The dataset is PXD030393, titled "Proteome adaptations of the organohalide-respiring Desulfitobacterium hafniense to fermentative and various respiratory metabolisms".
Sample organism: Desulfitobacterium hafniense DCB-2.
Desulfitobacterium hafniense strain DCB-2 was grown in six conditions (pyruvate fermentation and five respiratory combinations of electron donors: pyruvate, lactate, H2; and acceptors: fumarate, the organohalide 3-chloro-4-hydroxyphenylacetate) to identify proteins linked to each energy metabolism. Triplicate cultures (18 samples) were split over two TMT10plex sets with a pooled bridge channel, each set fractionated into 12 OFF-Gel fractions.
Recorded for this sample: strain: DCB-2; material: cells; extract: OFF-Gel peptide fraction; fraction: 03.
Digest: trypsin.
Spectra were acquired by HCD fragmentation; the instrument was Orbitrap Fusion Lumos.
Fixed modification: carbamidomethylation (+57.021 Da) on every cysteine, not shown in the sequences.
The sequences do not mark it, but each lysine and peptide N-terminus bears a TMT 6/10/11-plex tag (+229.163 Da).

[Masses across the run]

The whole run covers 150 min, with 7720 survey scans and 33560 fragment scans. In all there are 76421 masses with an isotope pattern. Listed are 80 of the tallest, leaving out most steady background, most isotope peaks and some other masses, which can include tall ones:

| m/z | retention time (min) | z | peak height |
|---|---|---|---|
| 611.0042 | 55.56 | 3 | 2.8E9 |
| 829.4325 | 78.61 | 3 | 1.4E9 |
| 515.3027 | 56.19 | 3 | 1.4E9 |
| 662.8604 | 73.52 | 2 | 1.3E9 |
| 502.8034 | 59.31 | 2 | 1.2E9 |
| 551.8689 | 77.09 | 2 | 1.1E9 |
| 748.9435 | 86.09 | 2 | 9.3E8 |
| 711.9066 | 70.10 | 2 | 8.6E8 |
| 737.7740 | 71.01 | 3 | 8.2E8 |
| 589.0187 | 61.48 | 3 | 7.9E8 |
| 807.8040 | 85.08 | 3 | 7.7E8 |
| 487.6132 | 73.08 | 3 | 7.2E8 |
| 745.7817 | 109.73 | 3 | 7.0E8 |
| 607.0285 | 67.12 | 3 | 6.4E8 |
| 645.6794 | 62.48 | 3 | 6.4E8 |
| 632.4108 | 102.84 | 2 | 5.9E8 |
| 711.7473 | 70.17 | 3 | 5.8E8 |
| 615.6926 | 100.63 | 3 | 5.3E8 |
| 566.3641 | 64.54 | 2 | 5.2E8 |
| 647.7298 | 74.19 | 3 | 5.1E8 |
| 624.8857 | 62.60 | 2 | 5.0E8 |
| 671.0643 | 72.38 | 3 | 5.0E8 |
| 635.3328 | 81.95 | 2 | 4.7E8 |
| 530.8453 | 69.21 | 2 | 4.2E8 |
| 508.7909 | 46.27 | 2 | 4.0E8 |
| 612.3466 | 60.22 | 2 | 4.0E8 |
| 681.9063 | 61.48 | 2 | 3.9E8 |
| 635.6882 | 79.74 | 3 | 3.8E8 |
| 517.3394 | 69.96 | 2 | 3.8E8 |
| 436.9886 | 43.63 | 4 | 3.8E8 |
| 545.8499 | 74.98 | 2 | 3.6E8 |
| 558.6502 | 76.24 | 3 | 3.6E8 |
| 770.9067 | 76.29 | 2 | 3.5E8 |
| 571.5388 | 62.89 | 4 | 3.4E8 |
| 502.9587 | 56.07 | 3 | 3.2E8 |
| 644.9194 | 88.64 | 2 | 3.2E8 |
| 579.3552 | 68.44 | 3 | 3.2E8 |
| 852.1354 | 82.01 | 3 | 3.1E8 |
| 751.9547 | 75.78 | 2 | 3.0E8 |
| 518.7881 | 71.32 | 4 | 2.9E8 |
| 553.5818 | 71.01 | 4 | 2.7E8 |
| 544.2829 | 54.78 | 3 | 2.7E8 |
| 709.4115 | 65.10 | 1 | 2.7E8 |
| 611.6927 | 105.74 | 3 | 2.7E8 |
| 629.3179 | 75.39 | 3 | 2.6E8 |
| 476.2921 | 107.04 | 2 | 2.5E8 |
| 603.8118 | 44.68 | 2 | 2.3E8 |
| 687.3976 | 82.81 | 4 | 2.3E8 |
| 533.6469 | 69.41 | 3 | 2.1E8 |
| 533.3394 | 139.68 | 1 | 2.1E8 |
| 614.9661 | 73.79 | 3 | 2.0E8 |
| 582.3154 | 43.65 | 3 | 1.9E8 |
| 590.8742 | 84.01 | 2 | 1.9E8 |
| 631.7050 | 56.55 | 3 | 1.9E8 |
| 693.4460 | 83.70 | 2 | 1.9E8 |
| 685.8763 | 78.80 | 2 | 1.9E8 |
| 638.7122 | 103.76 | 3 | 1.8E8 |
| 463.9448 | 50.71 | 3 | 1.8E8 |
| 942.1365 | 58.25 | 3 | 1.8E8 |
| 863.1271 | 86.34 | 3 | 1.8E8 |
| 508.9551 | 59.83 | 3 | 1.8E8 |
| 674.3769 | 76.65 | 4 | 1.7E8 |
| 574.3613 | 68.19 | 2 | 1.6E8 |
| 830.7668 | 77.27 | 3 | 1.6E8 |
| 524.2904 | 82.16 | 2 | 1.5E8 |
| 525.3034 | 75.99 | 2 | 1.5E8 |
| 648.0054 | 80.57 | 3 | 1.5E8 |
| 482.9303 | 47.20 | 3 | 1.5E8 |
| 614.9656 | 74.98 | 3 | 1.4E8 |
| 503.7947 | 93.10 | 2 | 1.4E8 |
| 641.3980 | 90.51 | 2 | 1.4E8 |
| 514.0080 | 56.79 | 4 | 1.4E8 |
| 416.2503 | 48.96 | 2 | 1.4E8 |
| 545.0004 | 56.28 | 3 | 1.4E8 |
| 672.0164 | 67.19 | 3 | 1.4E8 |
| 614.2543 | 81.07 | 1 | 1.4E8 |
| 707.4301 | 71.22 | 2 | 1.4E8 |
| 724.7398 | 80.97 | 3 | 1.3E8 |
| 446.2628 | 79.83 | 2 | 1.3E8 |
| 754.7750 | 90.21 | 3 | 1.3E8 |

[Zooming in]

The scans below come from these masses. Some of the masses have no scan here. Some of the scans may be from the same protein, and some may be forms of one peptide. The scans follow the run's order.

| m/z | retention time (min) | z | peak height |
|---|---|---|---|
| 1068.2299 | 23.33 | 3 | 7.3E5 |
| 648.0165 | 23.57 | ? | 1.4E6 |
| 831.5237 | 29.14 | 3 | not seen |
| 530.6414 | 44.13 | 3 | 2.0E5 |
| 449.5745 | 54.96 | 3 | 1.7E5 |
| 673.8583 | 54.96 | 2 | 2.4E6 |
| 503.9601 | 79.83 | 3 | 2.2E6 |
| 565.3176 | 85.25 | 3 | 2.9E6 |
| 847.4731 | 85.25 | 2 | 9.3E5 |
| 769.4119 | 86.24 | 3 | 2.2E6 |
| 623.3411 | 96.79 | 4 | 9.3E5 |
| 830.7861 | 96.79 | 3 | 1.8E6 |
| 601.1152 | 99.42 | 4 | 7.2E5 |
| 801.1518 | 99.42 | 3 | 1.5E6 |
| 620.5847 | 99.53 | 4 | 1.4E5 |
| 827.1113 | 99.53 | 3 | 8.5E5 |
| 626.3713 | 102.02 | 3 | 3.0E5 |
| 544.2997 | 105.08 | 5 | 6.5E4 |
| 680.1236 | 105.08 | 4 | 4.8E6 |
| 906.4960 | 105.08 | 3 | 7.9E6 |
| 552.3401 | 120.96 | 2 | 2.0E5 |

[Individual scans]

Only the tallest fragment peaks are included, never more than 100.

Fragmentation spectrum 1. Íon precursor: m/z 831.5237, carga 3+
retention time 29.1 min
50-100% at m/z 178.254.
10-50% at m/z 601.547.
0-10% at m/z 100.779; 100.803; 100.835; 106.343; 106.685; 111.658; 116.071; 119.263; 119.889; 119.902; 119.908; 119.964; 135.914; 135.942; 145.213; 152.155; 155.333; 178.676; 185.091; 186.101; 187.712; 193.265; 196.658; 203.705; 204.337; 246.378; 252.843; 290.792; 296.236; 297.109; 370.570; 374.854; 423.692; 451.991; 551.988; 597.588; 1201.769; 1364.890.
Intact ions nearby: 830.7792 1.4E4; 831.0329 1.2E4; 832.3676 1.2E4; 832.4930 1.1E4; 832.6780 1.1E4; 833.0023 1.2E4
Suggested sequence: unidentified

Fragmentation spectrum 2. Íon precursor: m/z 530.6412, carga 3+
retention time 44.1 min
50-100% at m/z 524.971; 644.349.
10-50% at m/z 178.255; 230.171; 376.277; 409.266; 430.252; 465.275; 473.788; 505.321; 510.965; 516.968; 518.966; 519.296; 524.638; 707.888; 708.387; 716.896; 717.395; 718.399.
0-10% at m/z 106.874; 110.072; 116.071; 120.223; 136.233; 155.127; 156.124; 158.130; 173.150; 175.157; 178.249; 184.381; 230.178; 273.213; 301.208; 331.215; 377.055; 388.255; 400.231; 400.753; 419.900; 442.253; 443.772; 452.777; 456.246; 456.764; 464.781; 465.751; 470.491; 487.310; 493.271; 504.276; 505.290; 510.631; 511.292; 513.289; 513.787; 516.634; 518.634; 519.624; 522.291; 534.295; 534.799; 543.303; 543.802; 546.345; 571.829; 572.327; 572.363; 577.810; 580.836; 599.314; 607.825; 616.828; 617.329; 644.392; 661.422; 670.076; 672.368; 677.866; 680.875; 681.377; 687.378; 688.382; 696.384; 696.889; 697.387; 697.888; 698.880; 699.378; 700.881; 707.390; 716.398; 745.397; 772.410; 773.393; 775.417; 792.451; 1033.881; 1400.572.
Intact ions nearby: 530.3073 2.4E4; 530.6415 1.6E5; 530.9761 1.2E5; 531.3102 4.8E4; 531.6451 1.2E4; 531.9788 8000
Suggested sequence: AEVDERREK (99%)
Matched peaks: 376.277 y1, 505.321 y2, 661.422 y3, 331.215 y3^2+, 409.266 y4^2+, 473.788 y5^2+, 580.836 y7^2+, 301.208 b1, 430.252 b2, 644.349 b4, 773.393 b5, 543.303 b7^2+, 607.825 b8^2+, 487.310 y2-H2O, 644.392 y3-NH3, 400.753 y4-NH3^2+, 464.781 y5-H2O^2+, 465.275 y5-NH3^2+, 522.291 y6-H2O^2+, 571.829 y7-H2O^2+, 572.327 y7-NH3^2+, 456.246 b6-H2O^2+, 534.295 b7-H2O^2+, 599.314 b8-NH3^2+, 273.213 a1, 745.397 a5, 524.638 prec-H2O^3+, 524.971 prec-NH3^3+, 442.253 int(ERR), 230.171 whole tag, 534.799 b7-H2O^2+ iso1

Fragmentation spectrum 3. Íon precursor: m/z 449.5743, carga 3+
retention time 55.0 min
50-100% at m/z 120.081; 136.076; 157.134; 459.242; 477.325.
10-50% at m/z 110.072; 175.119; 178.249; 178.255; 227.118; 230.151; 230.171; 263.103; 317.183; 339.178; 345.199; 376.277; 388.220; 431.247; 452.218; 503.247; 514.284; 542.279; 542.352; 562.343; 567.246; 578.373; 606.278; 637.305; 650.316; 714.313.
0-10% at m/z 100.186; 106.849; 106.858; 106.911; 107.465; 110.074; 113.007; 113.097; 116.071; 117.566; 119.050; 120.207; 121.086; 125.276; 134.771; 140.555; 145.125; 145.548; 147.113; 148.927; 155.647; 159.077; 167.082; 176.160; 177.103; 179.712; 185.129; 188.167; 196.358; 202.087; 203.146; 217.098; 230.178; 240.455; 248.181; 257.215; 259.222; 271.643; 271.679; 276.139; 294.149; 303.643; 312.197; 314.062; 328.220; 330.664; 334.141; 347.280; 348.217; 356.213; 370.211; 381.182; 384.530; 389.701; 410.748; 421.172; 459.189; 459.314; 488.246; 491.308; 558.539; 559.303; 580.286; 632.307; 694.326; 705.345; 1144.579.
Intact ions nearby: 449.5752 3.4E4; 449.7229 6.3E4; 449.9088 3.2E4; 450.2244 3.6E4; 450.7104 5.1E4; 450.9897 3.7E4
Suggested sequence: DNM(ox)YTTK (98%)
Matched peaks: 376.277 y1, 477.325 y2, 578.373 y3, 345.199 b1, 459.242 b2, 606.278 b3, 459.314 y2-H2O, 542.279 b3-CH4SO, 705.345 b4-CH4SO, 431.247 a2, 136.076 immonium Y, 230.171 whole tag

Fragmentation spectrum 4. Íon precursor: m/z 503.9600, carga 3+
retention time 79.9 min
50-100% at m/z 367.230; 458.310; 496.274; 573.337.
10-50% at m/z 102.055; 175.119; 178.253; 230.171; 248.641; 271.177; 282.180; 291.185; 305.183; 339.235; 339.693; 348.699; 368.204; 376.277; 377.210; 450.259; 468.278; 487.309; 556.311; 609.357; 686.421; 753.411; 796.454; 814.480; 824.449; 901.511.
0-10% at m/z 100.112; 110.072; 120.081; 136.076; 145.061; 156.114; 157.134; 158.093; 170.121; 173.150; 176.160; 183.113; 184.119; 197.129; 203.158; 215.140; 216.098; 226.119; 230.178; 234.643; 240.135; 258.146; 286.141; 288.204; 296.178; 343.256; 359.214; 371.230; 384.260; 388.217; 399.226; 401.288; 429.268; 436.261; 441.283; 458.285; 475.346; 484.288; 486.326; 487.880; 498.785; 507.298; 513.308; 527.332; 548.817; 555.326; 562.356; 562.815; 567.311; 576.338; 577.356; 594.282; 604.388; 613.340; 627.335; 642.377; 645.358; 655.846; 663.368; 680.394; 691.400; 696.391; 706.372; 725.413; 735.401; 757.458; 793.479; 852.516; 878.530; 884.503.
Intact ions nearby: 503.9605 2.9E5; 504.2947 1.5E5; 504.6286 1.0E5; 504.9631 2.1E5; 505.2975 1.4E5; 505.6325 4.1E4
Suggested sequence: HELSGALN(deam)GLLR (99%)
Matched peaks: 175.119 y1, 288.204 y2, 401.288 y3, 458.310 y4, 573.337 y5, 686.421 y6, 757.458 y7, 814.480 y8, 901.511 y9, 367.230 b1, 184.119 b1^2+, 496.274 b2, 248.641 b2^2+, 609.357 b3, 305.183 b3^2+, 696.391 b4, 348.699 b4^2+, 753.411 b5, 377.210 b5^2+, 824.449 b6, 158.093 y1-NH3, 271.177 y2-NH3, 384.260 y3-NH3, 441.283 y4-NH3, 556.311 y5-NH3, 399.226 y8-NH3^2+, 296.178 b3-H2O^2+, 339.693 b4-H2O^2+, 735.401 b5-H2O, 368.204 b5-H2O^2+, 339.235 a1, 468.278 a2, 725.413 a5, 796.454 a6, 145.061 int(SG), 216.098 int(SGA), 240.135 int(LSG-H2O), 258.146 int(LSG), 286.141 int(LN(deam)G), 102.055 immonium E, 110.072 immonium H, 230.171 whole tag

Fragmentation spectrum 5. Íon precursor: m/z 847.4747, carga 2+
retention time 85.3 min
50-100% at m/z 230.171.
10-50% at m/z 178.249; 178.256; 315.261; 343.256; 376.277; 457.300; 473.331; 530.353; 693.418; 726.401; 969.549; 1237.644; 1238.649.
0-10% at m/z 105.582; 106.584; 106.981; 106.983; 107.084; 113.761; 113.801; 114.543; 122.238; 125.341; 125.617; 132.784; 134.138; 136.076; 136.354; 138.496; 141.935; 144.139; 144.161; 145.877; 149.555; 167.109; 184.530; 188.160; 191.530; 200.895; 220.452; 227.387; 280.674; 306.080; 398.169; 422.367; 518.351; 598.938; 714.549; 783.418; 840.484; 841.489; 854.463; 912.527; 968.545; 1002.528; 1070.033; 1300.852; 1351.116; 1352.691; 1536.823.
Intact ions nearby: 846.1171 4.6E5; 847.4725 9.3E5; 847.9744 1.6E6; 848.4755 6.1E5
Suggested sequence: INPGDGAFYGPK (99%)
Matched peaks: 376.277 y1, 473.331 y2, 530.353 y3, 693.418 y4, 840.484 y5, 968.545 y7, 1237.644 y10, 343.256 b1, 457.300 b2, 726.401 b5, 783.418 b6, 854.463 b7, 315.261 a1, 398.169 int(PGDGA), 136.076 immonium Y, 230.171 whole tag

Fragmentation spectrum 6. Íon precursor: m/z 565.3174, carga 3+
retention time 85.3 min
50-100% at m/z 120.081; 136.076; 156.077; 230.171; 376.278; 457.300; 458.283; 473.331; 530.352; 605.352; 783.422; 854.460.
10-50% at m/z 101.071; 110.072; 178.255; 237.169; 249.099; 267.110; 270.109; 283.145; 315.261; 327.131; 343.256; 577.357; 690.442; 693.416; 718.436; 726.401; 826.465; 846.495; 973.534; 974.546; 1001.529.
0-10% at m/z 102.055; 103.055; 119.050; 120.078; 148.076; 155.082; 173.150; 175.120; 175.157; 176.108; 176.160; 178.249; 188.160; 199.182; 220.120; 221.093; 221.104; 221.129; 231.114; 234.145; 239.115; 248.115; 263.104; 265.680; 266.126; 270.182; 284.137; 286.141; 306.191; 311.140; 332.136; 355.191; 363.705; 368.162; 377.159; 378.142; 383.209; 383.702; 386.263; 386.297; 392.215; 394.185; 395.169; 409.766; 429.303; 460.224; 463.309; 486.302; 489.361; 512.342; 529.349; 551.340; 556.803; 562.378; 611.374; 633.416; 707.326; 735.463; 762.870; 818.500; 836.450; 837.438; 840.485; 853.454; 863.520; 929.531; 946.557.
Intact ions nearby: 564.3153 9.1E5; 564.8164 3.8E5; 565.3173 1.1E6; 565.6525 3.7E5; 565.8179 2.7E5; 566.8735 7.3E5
The same neutral mass as scan 5, at another charge and at about the same time. Shared peaks include that scan's b5, b6, b7, y1, y2, y3, y4 and y5.
Suggested sequence: INPGDGAFYGPK (99%)
Matched peaks: 376.278 y1, 473.331 y2, 237.169 y2^2+, 530.352 y3, 265.680 y3^2+, 693.416 y4, 840.485 y5, 343.256 b1, 457.300 b2, 611.374 b4, 726.401 b5, 783.422 b6, 854.460 b7, 1001.529 b8, 512.342 y3-H2O, 836.450 b7-H2O, 837.438 b7-NH3, 315.261 a1, 429.303 a2, 826.465 a7, 973.534 a8, 155.082 int(PG), 221.093 int(YG), 270.109 int(PGD), 283.145 int(FY-CO), 311.140 int(FY), 327.131 int(PGDG), 368.162 int(FYG), 120.081 immonium F, 136.076 immonium Y, 230.171 whole tag

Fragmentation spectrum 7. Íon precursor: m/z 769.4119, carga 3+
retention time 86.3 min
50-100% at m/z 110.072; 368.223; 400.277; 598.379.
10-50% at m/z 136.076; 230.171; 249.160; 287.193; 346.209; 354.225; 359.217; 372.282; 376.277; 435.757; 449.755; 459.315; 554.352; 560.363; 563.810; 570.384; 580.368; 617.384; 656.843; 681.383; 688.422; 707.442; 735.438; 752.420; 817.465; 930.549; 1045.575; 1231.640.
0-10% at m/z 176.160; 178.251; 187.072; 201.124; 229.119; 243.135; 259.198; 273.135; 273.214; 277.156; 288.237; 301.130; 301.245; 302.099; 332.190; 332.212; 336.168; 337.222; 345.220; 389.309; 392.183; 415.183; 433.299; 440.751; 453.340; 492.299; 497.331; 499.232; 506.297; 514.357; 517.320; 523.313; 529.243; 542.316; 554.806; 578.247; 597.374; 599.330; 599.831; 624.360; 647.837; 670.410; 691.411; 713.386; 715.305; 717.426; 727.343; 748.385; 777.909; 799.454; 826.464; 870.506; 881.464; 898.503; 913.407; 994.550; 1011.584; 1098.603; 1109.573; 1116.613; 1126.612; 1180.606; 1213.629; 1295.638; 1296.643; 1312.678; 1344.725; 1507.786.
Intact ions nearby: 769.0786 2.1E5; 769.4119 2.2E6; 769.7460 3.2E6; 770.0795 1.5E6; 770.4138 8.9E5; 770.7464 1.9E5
Suggested sequence: GIPTHYIDADLEAGTM(ox)K (99%)
Matched peaks: 376.277 y1, 523.313 y2, 624.360 y3, 681.383 y4, 752.420 y5, 881.464 y6, 994.550 y7, 1109.573 y8, 1180.606 y9, 1295.638 y10, 287.193 b1, 400.277 b2, 497.331 b3, 598.379 b4, 735.438 b5, 368.223 b5^2+, 898.503 b6, 449.755 b6^2+, 1011.584 b7, 506.297 b7^2+, 1126.612 b8, 563.810 b8^2+, 599.330 b9^2+, 1312.678 b10, 656.843 b10^2+, 713.386 b11^2+, 777.909 b12^2+, 459.315 y2-CH4SO, 560.363 y3-CH4SO, 617.384 y4-CH4SO, 332.190 y4-H2O^2+, 688.422 y5-CH4SO, 817.465 y6-CH4SO, 930.549 y7-CH4SO, 1045.575 y8-CH4SO, 1116.613 y9-CH4SO, 1231.640 y10-CH4SO, 1344.725 y11-CH4SO, 1507.786 y12-CH4SO, 580.368 b4-H2O, 717.426 b5-H2O, 359.217 b5-H2O^2+, 440.751 b6-H2O^2+, 554.806 b8-H2O^2+, 647.837 b10-H2O^2+, 259.198 a1, 372.282 a2, 570.384 a4, 707.442 a5, 870.506 a6, 187.072 int(DA), 201.124 int(ID-CO), 229.119 int(ID), 243.135 int(LE), 249.160 int(YI-CO), 273.135 int(HY-CO), 277.156 int(YI), 301.130 int(HY), 302.099 int(DAD), 336.168 int(PTH), 392.183 int(YID), 415.183 int(IDAD), 499.232 int(PTHY), 529.243 int(HYID), 727.343 int(PTHYID), 110.072 immonium H, 136.076 immonium Y, 230.171 whole tag, 599.831 b9^2+ iso1, 1296.643 y10 iso1

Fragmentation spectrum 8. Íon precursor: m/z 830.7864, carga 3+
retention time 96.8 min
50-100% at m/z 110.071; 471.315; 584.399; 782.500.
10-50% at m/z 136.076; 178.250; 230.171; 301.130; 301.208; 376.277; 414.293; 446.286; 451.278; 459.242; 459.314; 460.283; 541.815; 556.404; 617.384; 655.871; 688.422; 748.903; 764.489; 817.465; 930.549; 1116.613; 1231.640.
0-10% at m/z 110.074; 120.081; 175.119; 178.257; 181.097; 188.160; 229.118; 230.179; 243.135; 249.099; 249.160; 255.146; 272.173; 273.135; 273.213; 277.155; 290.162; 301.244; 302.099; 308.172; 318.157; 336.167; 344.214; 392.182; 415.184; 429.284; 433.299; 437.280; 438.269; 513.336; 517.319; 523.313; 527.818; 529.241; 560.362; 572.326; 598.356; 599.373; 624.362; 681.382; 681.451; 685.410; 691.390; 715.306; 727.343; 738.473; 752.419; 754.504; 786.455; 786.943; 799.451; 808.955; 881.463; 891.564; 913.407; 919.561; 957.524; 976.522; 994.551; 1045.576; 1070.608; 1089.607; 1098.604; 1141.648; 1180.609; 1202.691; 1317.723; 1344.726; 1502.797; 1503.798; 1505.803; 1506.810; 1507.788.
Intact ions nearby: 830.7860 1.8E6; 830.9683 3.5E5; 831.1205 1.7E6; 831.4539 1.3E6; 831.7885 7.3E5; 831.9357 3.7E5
Relative to scan 7, the neutral mass is about 184.12 Da heavier. Shared peaks include that scan's y1, y2, y3, y4, y5, y6, y7 and y9. Shifted by that mass: scan 7's b1 to 471.315 (b3 here), b2 to 584.399 (b4 here), b3 to 681.451 (b5 here), b4 to 782.500 (b6 here), b5 to 919.561 (b7 here).
Suggested sequence: ALGIPTHYIDADLEAGTM(ox)K (99%)
Matched peaks: 376.277 y1, 523.313 y2, 624.362 y3, 681.382 y4, 752.419 y5, 881.463 y6, 994.551 y7, 1180.609 y9, 301.208 b1, 414.293 b2, 471.315 b3, 584.399 b4, 681.451 b5, 782.500 b6, 919.561 b7, 460.283 b7^2+, 541.815 b8^2+, 598.356 b9^2+, 655.871 b10^2+, 691.390 b11^2+, 748.903 b12^2+, 459.314 y2-CH4SO, 560.362 y3-CH4SO, 617.384 y4-CH4SO, 688.422 y5-CH4SO, 817.465 y6-CH4SO, 930.549 y7-CH4SO, 1045.576 y8-CH4SO, 1116.613 y9-CH4SO, 1231.640 y10-CH4SO, 1344.726 y11-CH4SO, 1507.788 y12-CH4SO, 764.489 b6-H2O, 451.278 b7-H2O^2+, 273.213 a1, 556.404 a4, 754.504 a6, 891.564 a7, 229.118 int(ID), 243.135 int(LE), 249.160 int(YI-CO), 273.135 int(HY-CO), 277.155 int(YI), 301.130 int(HY), 302.099 int(DAD), 318.157 int(PTH-H2O), 336.167 int(PTH), 392.182 int(YID), 415.184 int(IDAD), 529.241 int(HYID), 727.343 int(PTHYID), 110.071 immonium H, 136.076 immonium Y, 230.171 whole tag

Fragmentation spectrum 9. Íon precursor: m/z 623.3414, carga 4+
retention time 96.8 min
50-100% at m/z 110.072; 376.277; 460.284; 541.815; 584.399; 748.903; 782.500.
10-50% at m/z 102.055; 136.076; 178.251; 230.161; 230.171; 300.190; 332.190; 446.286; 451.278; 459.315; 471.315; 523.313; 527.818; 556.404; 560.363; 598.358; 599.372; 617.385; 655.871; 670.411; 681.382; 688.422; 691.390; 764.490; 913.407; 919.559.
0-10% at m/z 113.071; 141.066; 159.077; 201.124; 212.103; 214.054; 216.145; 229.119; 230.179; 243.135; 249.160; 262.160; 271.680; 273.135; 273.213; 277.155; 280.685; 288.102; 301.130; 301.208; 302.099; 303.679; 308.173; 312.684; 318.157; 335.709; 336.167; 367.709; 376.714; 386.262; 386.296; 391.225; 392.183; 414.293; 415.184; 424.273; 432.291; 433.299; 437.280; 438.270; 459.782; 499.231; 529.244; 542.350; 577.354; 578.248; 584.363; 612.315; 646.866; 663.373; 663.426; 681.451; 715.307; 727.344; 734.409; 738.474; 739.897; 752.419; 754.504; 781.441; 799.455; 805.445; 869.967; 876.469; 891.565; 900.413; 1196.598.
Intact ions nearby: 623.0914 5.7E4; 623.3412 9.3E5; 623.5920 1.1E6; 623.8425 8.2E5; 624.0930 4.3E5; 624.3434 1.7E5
The same neutral mass as scan 8, in a different charge state and at about the same time. Recurring here: that scan's b9^2+, b10^2+, b11^2+, b12^2+, y1, y2, y4 and y5.
Suggested sequence: ALGIPTHYIDADLEAGTM(ox)K (99%)
Matched peaks: 376.277 y1, 523.313 y2, 262.160 y2^2+, 312.684 y3^2+, 681.382 y4, 752.419 y5, 376.714 y5^2+, 301.208 b1, 414.293 b2, 471.315 b3, 584.399 b4, 681.451 b5, 782.500 b6, 919.559 b7, 460.284 b7^2+, 541.815 b8^2+, 598.358 b9^2+, 655.871 b10^2+, 691.390 b11^2+, 748.903 b12^2+, 805.445 b13^2+, 869.967 b14^2+, 459.315 y2-CH4SO, 230.161 y2-CH4SO^2+, 560.363 y3-CH4SO, 280.685 y3-CH4SO^2+, 303.679 y3-H2O^2+, 617.385 y4-CH4SO, 663.373 y4-H2O, 332.190 y4-H2O^2+, 688.422 y5-CH4SO, 734.409 y5-H2O, 367.709 y5-H2O^2+, 764.490 b6-H2O, 451.278 b7-H2O^2+, 646.866 b10-H2O^2+, 739.897 b12-H2O^2+, 273.213 a1, 386.296 a2, 556.404 a4, 754.504 a6, 891.565 a7, 141.066 int(GT-H2O), 159.077 int(GT), 201.124 int(ID-CO), 229.119 int(ID), 243.135 int(LE), 249.160 int(YI-CO), 273.135 int(HY-CO), 277.155 int(YI), 301.130 int(HY), 302.099 int(DAD), 318.157 int(PTH-H2O), 336.167 int(PTH), 392.183 int(YID), 415.184 int(IDAD), 499.231 int(PTHY), 529.244 int(HYID), 612.315 int(PTHYI), 727.344 int(PTHYID), 102.055 immonium E, 110.072 immonium H, 136.076 immonium Y, 230.171 whole tag

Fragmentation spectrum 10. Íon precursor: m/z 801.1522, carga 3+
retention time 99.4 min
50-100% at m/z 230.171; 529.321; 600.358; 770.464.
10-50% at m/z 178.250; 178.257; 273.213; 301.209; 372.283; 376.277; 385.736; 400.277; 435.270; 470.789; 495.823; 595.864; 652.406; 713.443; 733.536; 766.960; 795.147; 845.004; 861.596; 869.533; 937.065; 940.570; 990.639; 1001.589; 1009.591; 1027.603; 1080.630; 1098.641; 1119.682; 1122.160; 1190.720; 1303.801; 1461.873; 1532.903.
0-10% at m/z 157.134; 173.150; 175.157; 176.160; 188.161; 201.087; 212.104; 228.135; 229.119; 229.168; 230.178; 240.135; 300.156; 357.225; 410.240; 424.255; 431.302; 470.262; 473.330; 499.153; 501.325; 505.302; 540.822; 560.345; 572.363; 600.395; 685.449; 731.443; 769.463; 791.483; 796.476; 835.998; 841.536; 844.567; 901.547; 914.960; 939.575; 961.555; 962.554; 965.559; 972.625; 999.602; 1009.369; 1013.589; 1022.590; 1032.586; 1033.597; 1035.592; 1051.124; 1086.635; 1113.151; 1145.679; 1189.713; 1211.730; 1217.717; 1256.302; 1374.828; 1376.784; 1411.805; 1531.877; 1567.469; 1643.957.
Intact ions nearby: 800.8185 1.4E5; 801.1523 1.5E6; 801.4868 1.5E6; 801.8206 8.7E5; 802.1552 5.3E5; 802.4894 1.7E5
Suggested sequence: AVEALGVASALAEEQKK (99%)
Matched peaks: 376.277 y1, 733.536 y2, 861.596 y3, 431.302 y3^2+, 990.639 y4, 495.823 y4^2+, 1119.682 y5, 560.345 y5^2+, 1190.720 y6, 595.864 y6^2+, 1303.801 y7, 652.406 y7^2+, 1461.873 y9, 731.443 y9^2+, 1532.903 y10, 766.960 y10^2+, 845.004 y12^2+, 901.547 y13^2+, 937.065 y14^2+, 1001.589 y15^2+, 1051.124 y16^2+, 301.209 b1, 400.277 b2, 529.321 b3, 600.358 b4, 713.443 b5, 770.464 b6, 869.533 b7, 940.570 b8, 1027.603 b9, 1098.641 b10, 1211.730 b11, 1411.805 b13, 1013.589 b16^2+, 844.567 y3-NH3, 972.625 y4-H2O, 835.998 y12-H2O^2+, 1009.591 b9-H2O, 1080.630 b10-H2O, 273.213 a1, 372.283 a2, 501.325 a3, 572.363 a4, 685.449 a5, 841.536 a7, 999.602 a9, 795.147 prec-H2O^3+, 201.087 int(EA), 228.135 int(GVA), 229.119 int(VE), 300.156 int(VEA), 230.171 whole tag

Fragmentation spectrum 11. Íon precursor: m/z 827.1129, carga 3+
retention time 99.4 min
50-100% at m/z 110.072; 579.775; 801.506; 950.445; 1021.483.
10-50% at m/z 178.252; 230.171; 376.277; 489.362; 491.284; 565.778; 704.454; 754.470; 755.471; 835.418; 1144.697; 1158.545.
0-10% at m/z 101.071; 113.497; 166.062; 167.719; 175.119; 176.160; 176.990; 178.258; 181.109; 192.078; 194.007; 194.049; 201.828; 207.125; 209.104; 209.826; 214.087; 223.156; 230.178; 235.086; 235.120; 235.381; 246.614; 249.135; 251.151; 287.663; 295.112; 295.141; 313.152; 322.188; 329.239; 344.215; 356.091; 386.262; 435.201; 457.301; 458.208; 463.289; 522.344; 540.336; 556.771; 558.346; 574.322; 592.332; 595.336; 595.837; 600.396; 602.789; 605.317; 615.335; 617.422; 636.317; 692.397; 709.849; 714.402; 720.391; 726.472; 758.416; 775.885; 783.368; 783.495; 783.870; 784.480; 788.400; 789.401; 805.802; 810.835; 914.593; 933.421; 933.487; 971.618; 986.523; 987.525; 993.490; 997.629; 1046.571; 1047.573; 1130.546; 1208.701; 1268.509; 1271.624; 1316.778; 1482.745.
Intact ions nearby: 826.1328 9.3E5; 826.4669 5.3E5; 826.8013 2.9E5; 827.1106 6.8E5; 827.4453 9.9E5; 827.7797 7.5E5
Suggested sequence: NFTQDDAHIFM(ox)LPSQIK (99%)
Matched peaks: 376.277 y1, 489.362 y2, 617.422 y3, 704.454 y4, 801.506 y5, 914.593 y6, 1208.701 y8, 344.215 b1, 491.284 b2, 592.332 b3, 720.391 b4, 835.418 b5, 950.445 b6, 1021.483 b7, 1158.545 b8, 579.775 b8^2+, 1271.624 b9, 636.317 b9^2+, 709.849 b10^2+, 783.368 b11^2+, 600.396 y3-NH3, 783.495 y5-H2O, 784.480 y5-NH3, 997.629 y7-CH4SO, 1144.697 y8-CH4SO, 574.322 b3-H2O, 933.421 b6-NH3, 463.289 a2, 692.397 a4, 993.490 a7, 1130.546 a8, 181.109 int(AH-CO), 209.104 int(AH), 223.156 int(HI-CO), 251.151 int(HI), 295.112 int(FM(ox)), 295.141 int(PSQ-H2O), 313.152 int(PSQ), 322.188 int(AHI), 101.071 immonium Q, 110.072 immonium H, 230.171 whole tag, 783.870 b11^2+ iso1

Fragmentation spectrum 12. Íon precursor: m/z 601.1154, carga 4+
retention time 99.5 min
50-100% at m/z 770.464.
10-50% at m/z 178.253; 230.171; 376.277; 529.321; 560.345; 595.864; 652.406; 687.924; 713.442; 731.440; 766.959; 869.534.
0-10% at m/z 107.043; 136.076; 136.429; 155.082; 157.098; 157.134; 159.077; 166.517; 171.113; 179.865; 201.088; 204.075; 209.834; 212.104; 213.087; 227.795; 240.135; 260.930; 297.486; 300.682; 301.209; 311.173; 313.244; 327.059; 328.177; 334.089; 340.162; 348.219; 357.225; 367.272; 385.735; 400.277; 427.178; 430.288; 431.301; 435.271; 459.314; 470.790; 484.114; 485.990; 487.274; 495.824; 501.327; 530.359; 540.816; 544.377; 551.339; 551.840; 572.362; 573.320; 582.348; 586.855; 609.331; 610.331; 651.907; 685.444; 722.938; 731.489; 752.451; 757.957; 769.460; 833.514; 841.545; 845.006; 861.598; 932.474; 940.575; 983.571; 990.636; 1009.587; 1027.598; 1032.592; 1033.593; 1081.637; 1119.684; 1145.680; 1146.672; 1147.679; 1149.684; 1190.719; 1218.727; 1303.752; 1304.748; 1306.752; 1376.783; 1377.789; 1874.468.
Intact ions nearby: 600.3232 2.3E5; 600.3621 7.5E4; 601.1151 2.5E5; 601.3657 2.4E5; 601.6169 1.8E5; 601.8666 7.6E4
The same neutral mass as scan 10, at another charge and at about the same time. Recurring here: that scan's y5, y5^2+, y6, y6^2+, y7^2+, y9^2+, y10^2+ and y12^2+.
Suggested sequence: AVEALGVASALAEEQKK (99%)
Matched peaks: 376.277 y1, 367.272 y2^2+, 861.598 y3, 431.301 y3^2+, 990.636 y4, 495.824 y4^2+, 1119.684 y5, 560.345 y5^2+, 1190.719 y6, 595.864 y6^2+, 652.406 y7^2+, 435.271 y7^3+, 687.924 y8^2+, 731.440 y9^2+, 766.959 y10^2+, 845.006 y12^2+, 301.209 b1, 400.277 b2, 529.321 b3, 713.442 b5, 770.464 b6, 869.534 b7, 940.575 b8, 1027.598 b9, 551.339 y5-H2O^2+, 586.855 y6-H2O^2+, 757.957 y10-H2O^2+, 582.348 b4-H2O, 752.451 b6-H2O, 1009.587 b9-H2O, 501.327 a3, 685.444 a5, 157.098 int(GV), 159.077 int(AS), 171.113 int(LG), 201.088 int(EA), 230.171 whole tag, 551.840 y5-H2O^2+ iso1

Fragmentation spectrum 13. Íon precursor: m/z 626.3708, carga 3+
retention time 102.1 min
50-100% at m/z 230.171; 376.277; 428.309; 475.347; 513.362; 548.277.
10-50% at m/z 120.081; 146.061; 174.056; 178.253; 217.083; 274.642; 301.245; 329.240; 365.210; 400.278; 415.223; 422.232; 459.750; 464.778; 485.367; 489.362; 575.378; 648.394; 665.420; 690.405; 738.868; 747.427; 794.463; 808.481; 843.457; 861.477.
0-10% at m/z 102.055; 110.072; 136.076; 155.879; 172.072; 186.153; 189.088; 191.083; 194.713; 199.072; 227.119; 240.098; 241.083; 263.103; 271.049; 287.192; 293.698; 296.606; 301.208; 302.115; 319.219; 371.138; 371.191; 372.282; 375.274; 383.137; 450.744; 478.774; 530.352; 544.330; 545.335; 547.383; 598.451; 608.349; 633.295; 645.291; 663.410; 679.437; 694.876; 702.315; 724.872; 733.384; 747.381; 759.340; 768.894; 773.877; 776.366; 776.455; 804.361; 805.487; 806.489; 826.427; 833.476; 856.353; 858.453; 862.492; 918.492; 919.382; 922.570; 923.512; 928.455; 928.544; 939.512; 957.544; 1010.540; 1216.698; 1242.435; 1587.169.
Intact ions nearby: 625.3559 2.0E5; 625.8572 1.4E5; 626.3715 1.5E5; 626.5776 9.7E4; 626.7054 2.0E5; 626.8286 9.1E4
Suggested sequence: VREDNLIEW(kyn)LK (90%)
Matched peaks: 376.277 y1, 489.362 y2, 679.437 y3, 808.481 y4, 329.240 b1, 365.210 b4^2+, 843.457 b5, 422.232 b5^2+, 478.774 b6^2+, 694.876 b9^2+, 826.427 b5-NH3, 939.512 b6-NH3, 301.245 a1, 102.055 immonium E, 230.171 whole tag

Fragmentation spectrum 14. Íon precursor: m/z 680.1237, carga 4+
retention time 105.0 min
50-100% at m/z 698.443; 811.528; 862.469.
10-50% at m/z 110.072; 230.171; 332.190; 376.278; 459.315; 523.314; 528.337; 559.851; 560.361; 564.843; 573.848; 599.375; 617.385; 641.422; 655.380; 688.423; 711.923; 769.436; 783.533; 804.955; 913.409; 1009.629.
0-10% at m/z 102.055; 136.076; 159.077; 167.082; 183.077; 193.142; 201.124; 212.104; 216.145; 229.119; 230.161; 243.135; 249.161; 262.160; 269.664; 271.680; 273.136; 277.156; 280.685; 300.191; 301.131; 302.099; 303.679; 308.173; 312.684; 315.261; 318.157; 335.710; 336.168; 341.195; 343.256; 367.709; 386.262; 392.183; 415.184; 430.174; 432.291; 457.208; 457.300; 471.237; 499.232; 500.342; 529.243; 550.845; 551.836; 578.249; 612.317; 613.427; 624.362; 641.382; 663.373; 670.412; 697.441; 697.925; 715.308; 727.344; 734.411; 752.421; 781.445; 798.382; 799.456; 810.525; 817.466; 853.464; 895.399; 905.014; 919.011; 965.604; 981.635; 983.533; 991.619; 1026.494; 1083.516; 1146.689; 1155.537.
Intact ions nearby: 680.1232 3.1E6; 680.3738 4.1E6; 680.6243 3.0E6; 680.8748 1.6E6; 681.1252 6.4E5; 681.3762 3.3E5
Compared with scan 8, this peptide measures about 227.13 Da heavier. Shared peaks include scan 8's y1, y2, y3 and y5. Shifted by that mass: scan 8's b1 to 528.337 (b3 here), b2 to 641.422 (b4 here), b3 to 698.443 (b5 here), b4 to 811.528 (b6 here), b6 to 1009.629 (b8 here).
Suggested sequence: INALGIPTHYIDADLEAGTM(ox)K (99%)
Matched peaks: 376.278 y1, 523.314 y2, 262.160 y2^2+, 624.362 y3, 312.684 y3^2+, 341.195 y4^2+, 752.421 y5, 343.256 b1, 457.300 b2, 528.337 b3, 641.422 b4, 698.443 b5, 811.528 b6, 1009.629 b8, 1146.689 b9, 573.848 b9^2+, 655.380 b10^2+, 711.923 b11^2+, 769.436 b12^2+, 804.955 b13^2+, 862.469 b14^2+, 919.011 b15^2+, 983.533 b16^2+, 459.315 y2-CH4SO, 230.161 y2-CH4SO^2+, 560.361 y3-CH4SO, 280.685 y3-CH4SO^2+, 303.679 y3-H2O^2+, 617.385 y4-CH4SO, 663.373 y4-H2O, 332.190 y4-H2O^2+, 688.423 y5-CH4SO, 734.411 y5-H2O, 367.709 y5-H2O^2+, 817.466 y6-CH4SO, 991.619 b8-H2O, 564.843 b9-H2O^2+, 853.464 b14-H2O^2+, 315.261 a1, 500.342 a3, 613.427 a4, 783.533 a6, 981.635 a8, 159.077 int(GT), 201.124 int(ID-CO), 229.119 int(ID), 243.135 int(LE), 249.161 int(YI-CO), 273.136 int(HY-CO), 277.156 int(YI), 301.131 int(HY), 302.099 int(DAD), 318.157 int(PTH-H2O), 336.168 int(PTH), 392.183 int(YID), 415.184 int(IDAD), 499.232 int(PTHY), 529.243 int(HYID), 612.317 int(PTHYI), 727.344 int(PTHYID), 102.055 immonium E, 110.072 immonium H, 136.076 immonium Y, 230.171 whole tag

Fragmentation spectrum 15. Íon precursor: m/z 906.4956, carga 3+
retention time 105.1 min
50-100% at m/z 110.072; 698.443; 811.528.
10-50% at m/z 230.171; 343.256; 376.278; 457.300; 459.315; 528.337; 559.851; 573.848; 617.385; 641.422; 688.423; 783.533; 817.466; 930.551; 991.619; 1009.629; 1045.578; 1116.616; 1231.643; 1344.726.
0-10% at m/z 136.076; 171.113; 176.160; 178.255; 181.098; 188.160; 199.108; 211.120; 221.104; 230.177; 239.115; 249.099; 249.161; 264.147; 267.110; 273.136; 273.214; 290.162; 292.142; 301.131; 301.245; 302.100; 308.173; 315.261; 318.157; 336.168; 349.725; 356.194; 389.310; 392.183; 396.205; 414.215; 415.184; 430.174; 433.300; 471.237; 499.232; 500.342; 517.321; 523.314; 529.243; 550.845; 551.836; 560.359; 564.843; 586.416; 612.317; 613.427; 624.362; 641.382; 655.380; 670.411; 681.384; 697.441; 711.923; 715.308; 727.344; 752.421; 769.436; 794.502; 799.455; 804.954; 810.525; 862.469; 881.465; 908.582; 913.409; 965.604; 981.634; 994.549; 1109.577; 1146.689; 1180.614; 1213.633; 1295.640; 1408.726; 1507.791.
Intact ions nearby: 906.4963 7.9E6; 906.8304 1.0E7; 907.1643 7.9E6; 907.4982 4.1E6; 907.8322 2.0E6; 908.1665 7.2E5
Same neutral mass as scan 14, in a different charge state and at about the same time. Recurring here: scan 14's b11^2+, b12^2+, b13^2+, b14^2+, y1, y2, y3 and y5.
Suggested sequence: INALGIPTHYIDADLEAGTM(ox)K (99%)
Matched peaks: 376.278 y1, 523.314 y2, 624.362 y3, 681.384 y4, 752.421 y5, 881.465 y6, 994.549 y7, 1109.577 y8, 1180.614 y9, 1295.640 y10, 1408.726 y11, 343.256 b1, 457.300 b2, 528.337 b3, 641.422 b4, 698.443 b5, 811.528 b6, 908.582 b7, 1009.629 b8, 1146.689 b9, 573.848 b9^2+, 655.380 b10^2+, 711.923 b11^2+, 769.436 b12^2+, 804.954 b13^2+, 862.469 b14^2+, 459.315 y2-CH4SO, 560.359 y3-CH4SO, 617.385 y4-CH4SO, 688.423 y5-CH4SO, 817.466 y6-CH4SO, 930.551 y7-CH4SO, 1045.578 y8-CH4SO, 1116.616 y9-CH4SO, 1231.643 y10-CH4SO, 1344.726 y11-CH4SO, 1507.791 y12-CH4SO, 794.502 b6-NH3, 991.619 b8-H2O, 564.843 b9-H2O^2+, 315.261 a1, 500.342 a3, 613.427 a4, 783.533 a6, 981.634 a8, 171.113 int(LG), 181.098 int(PT-H2O), 199.108 int(PT), 211.120 int(TH-CO), 221.104 int(TH-H2O), 239.115 int(TH), 273.136 int(HY-CO), 301.131 int(HY), 302.100 int(DAD), 318.157 int(PTH-H2O), 336.168 int(PTH), 356.194 int(NALG), 392.183 int(YID), 414.215 int(HYI), 415.184 int(IDAD), 499.232 int(PTHY), 529.243 int(HYID), 612.317 int(PTHYI), 727.344 int(PTHYID), 110.072 immonium H, 136.076 immonium Y, 230.171 whole tag

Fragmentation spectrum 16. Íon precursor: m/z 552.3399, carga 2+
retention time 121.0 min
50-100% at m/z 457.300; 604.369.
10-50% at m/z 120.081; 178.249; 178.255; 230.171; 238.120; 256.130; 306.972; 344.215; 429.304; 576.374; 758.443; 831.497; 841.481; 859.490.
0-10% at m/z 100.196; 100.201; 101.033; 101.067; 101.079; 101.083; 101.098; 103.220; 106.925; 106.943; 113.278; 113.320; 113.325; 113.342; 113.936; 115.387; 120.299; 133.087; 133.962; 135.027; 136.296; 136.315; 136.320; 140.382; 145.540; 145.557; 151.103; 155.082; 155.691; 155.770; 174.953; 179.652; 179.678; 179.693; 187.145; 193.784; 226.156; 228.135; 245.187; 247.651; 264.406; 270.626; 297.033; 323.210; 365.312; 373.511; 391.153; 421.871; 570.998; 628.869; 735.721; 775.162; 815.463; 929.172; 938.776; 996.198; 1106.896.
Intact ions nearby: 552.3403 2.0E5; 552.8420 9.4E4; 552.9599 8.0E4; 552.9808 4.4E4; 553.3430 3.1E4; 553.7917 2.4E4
Suggested sequence: NLFPGTIL (90%)
Matched peaks: 245.187 y2, 344.215 b1, 457.300 b2, 604.369 b3, 758.443 b5, 859.490 b6, 841.481 b6-H2O, 429.304 a2, 576.374 a3, 831.497 a6, 155.082 int(PG), 238.120 int(PGT-H2O), 256.130 int(PGT), 120.081 immonium F, 230.171 whole tag

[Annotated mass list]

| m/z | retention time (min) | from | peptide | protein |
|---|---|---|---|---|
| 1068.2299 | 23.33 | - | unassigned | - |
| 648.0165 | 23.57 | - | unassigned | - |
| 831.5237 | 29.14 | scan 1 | unassigned | - |
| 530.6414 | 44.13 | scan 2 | AEVDERREK | thrS |
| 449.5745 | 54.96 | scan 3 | DNM(ox)YTTK | thrS |
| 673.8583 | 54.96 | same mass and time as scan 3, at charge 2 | DNM(ox)YTTK | thrS |
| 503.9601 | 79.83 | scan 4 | HELSGALN(deam)GLLR | thrS |
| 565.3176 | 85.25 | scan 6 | INPGDGAFYGPK | thrS |
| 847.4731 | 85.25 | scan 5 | INPGDGAFYGPK | thrS |
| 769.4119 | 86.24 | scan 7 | GIPTHYIDADLEAGTM(ox)K | phosphoribosylaminoimidazolesuccinocarboxamide synthase (B8FWX6) |
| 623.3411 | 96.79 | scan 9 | ALGIPTHYIDADLEAGTM(ox)K | phosphoribosylaminoimidazolesuccinocarboxamide synthase (B8FWX6) |
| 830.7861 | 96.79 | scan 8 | ALGIPTHYIDADLEAGTM(ox)K | phosphoribosylaminoimidazolesuccinocarboxamide synthase (B8FWX6) |
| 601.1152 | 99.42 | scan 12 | AVEALGVASALAEEQKK | Methylated-DNA--protein-cysteine methyltransferase (B8G271) |
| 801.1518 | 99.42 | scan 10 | AVEALGVASALAEEQKK | Methylated-DNA--protein-cysteine methyltransferase (B8G271) |
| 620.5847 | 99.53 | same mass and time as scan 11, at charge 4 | NFTQDDAHIFM(ox)LPSQIK | thrS |
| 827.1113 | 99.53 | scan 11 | NFTQDDAHIFM(ox)LPSQIK | thrS |
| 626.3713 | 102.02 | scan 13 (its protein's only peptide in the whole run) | VREDNLIEW(kyn)LK | L-gulonate 3-dehydrogenase (B8FSZ3) (rests on one peptide) |
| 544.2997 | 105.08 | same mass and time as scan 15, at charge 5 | INALGIPTHYIDADLEAGTM(ox)K | phosphoribosylaminoimidazolesuccinocarboxamide synthase (B8FWX6) |
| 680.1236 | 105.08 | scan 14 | INALGIPTHYIDADLEAGTM(ox)K | phosphoribosylaminoimidazolesuccinocarboxamide synthase (B8FWX6) |
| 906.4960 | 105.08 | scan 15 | INALGIPTHYIDADLEAGTM(ox)K | phosphoribosylaminoimidazolesuccinocarboxamide synthase (B8FWX6) |
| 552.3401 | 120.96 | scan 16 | NLFPGTIL | thrS |

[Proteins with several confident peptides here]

- Scans 2, 3, 4, 5, 6, 11 and 16: 6 peptides of Threonine--tRNA ligase (thrS, B8FZH0). These scans cover residues 86-93, 315-321, 364-375, 378-394, 453-464 and 568-576 of its 639 residues.
- Scans 7, 8, 9, 14 and 15: 3 peptides of phosphoribosylaminoimidazolesuccinocarboxamide synthase (Dhaf_0799, B8FWX6). These scans cover residues 64-84 of its 226 residues.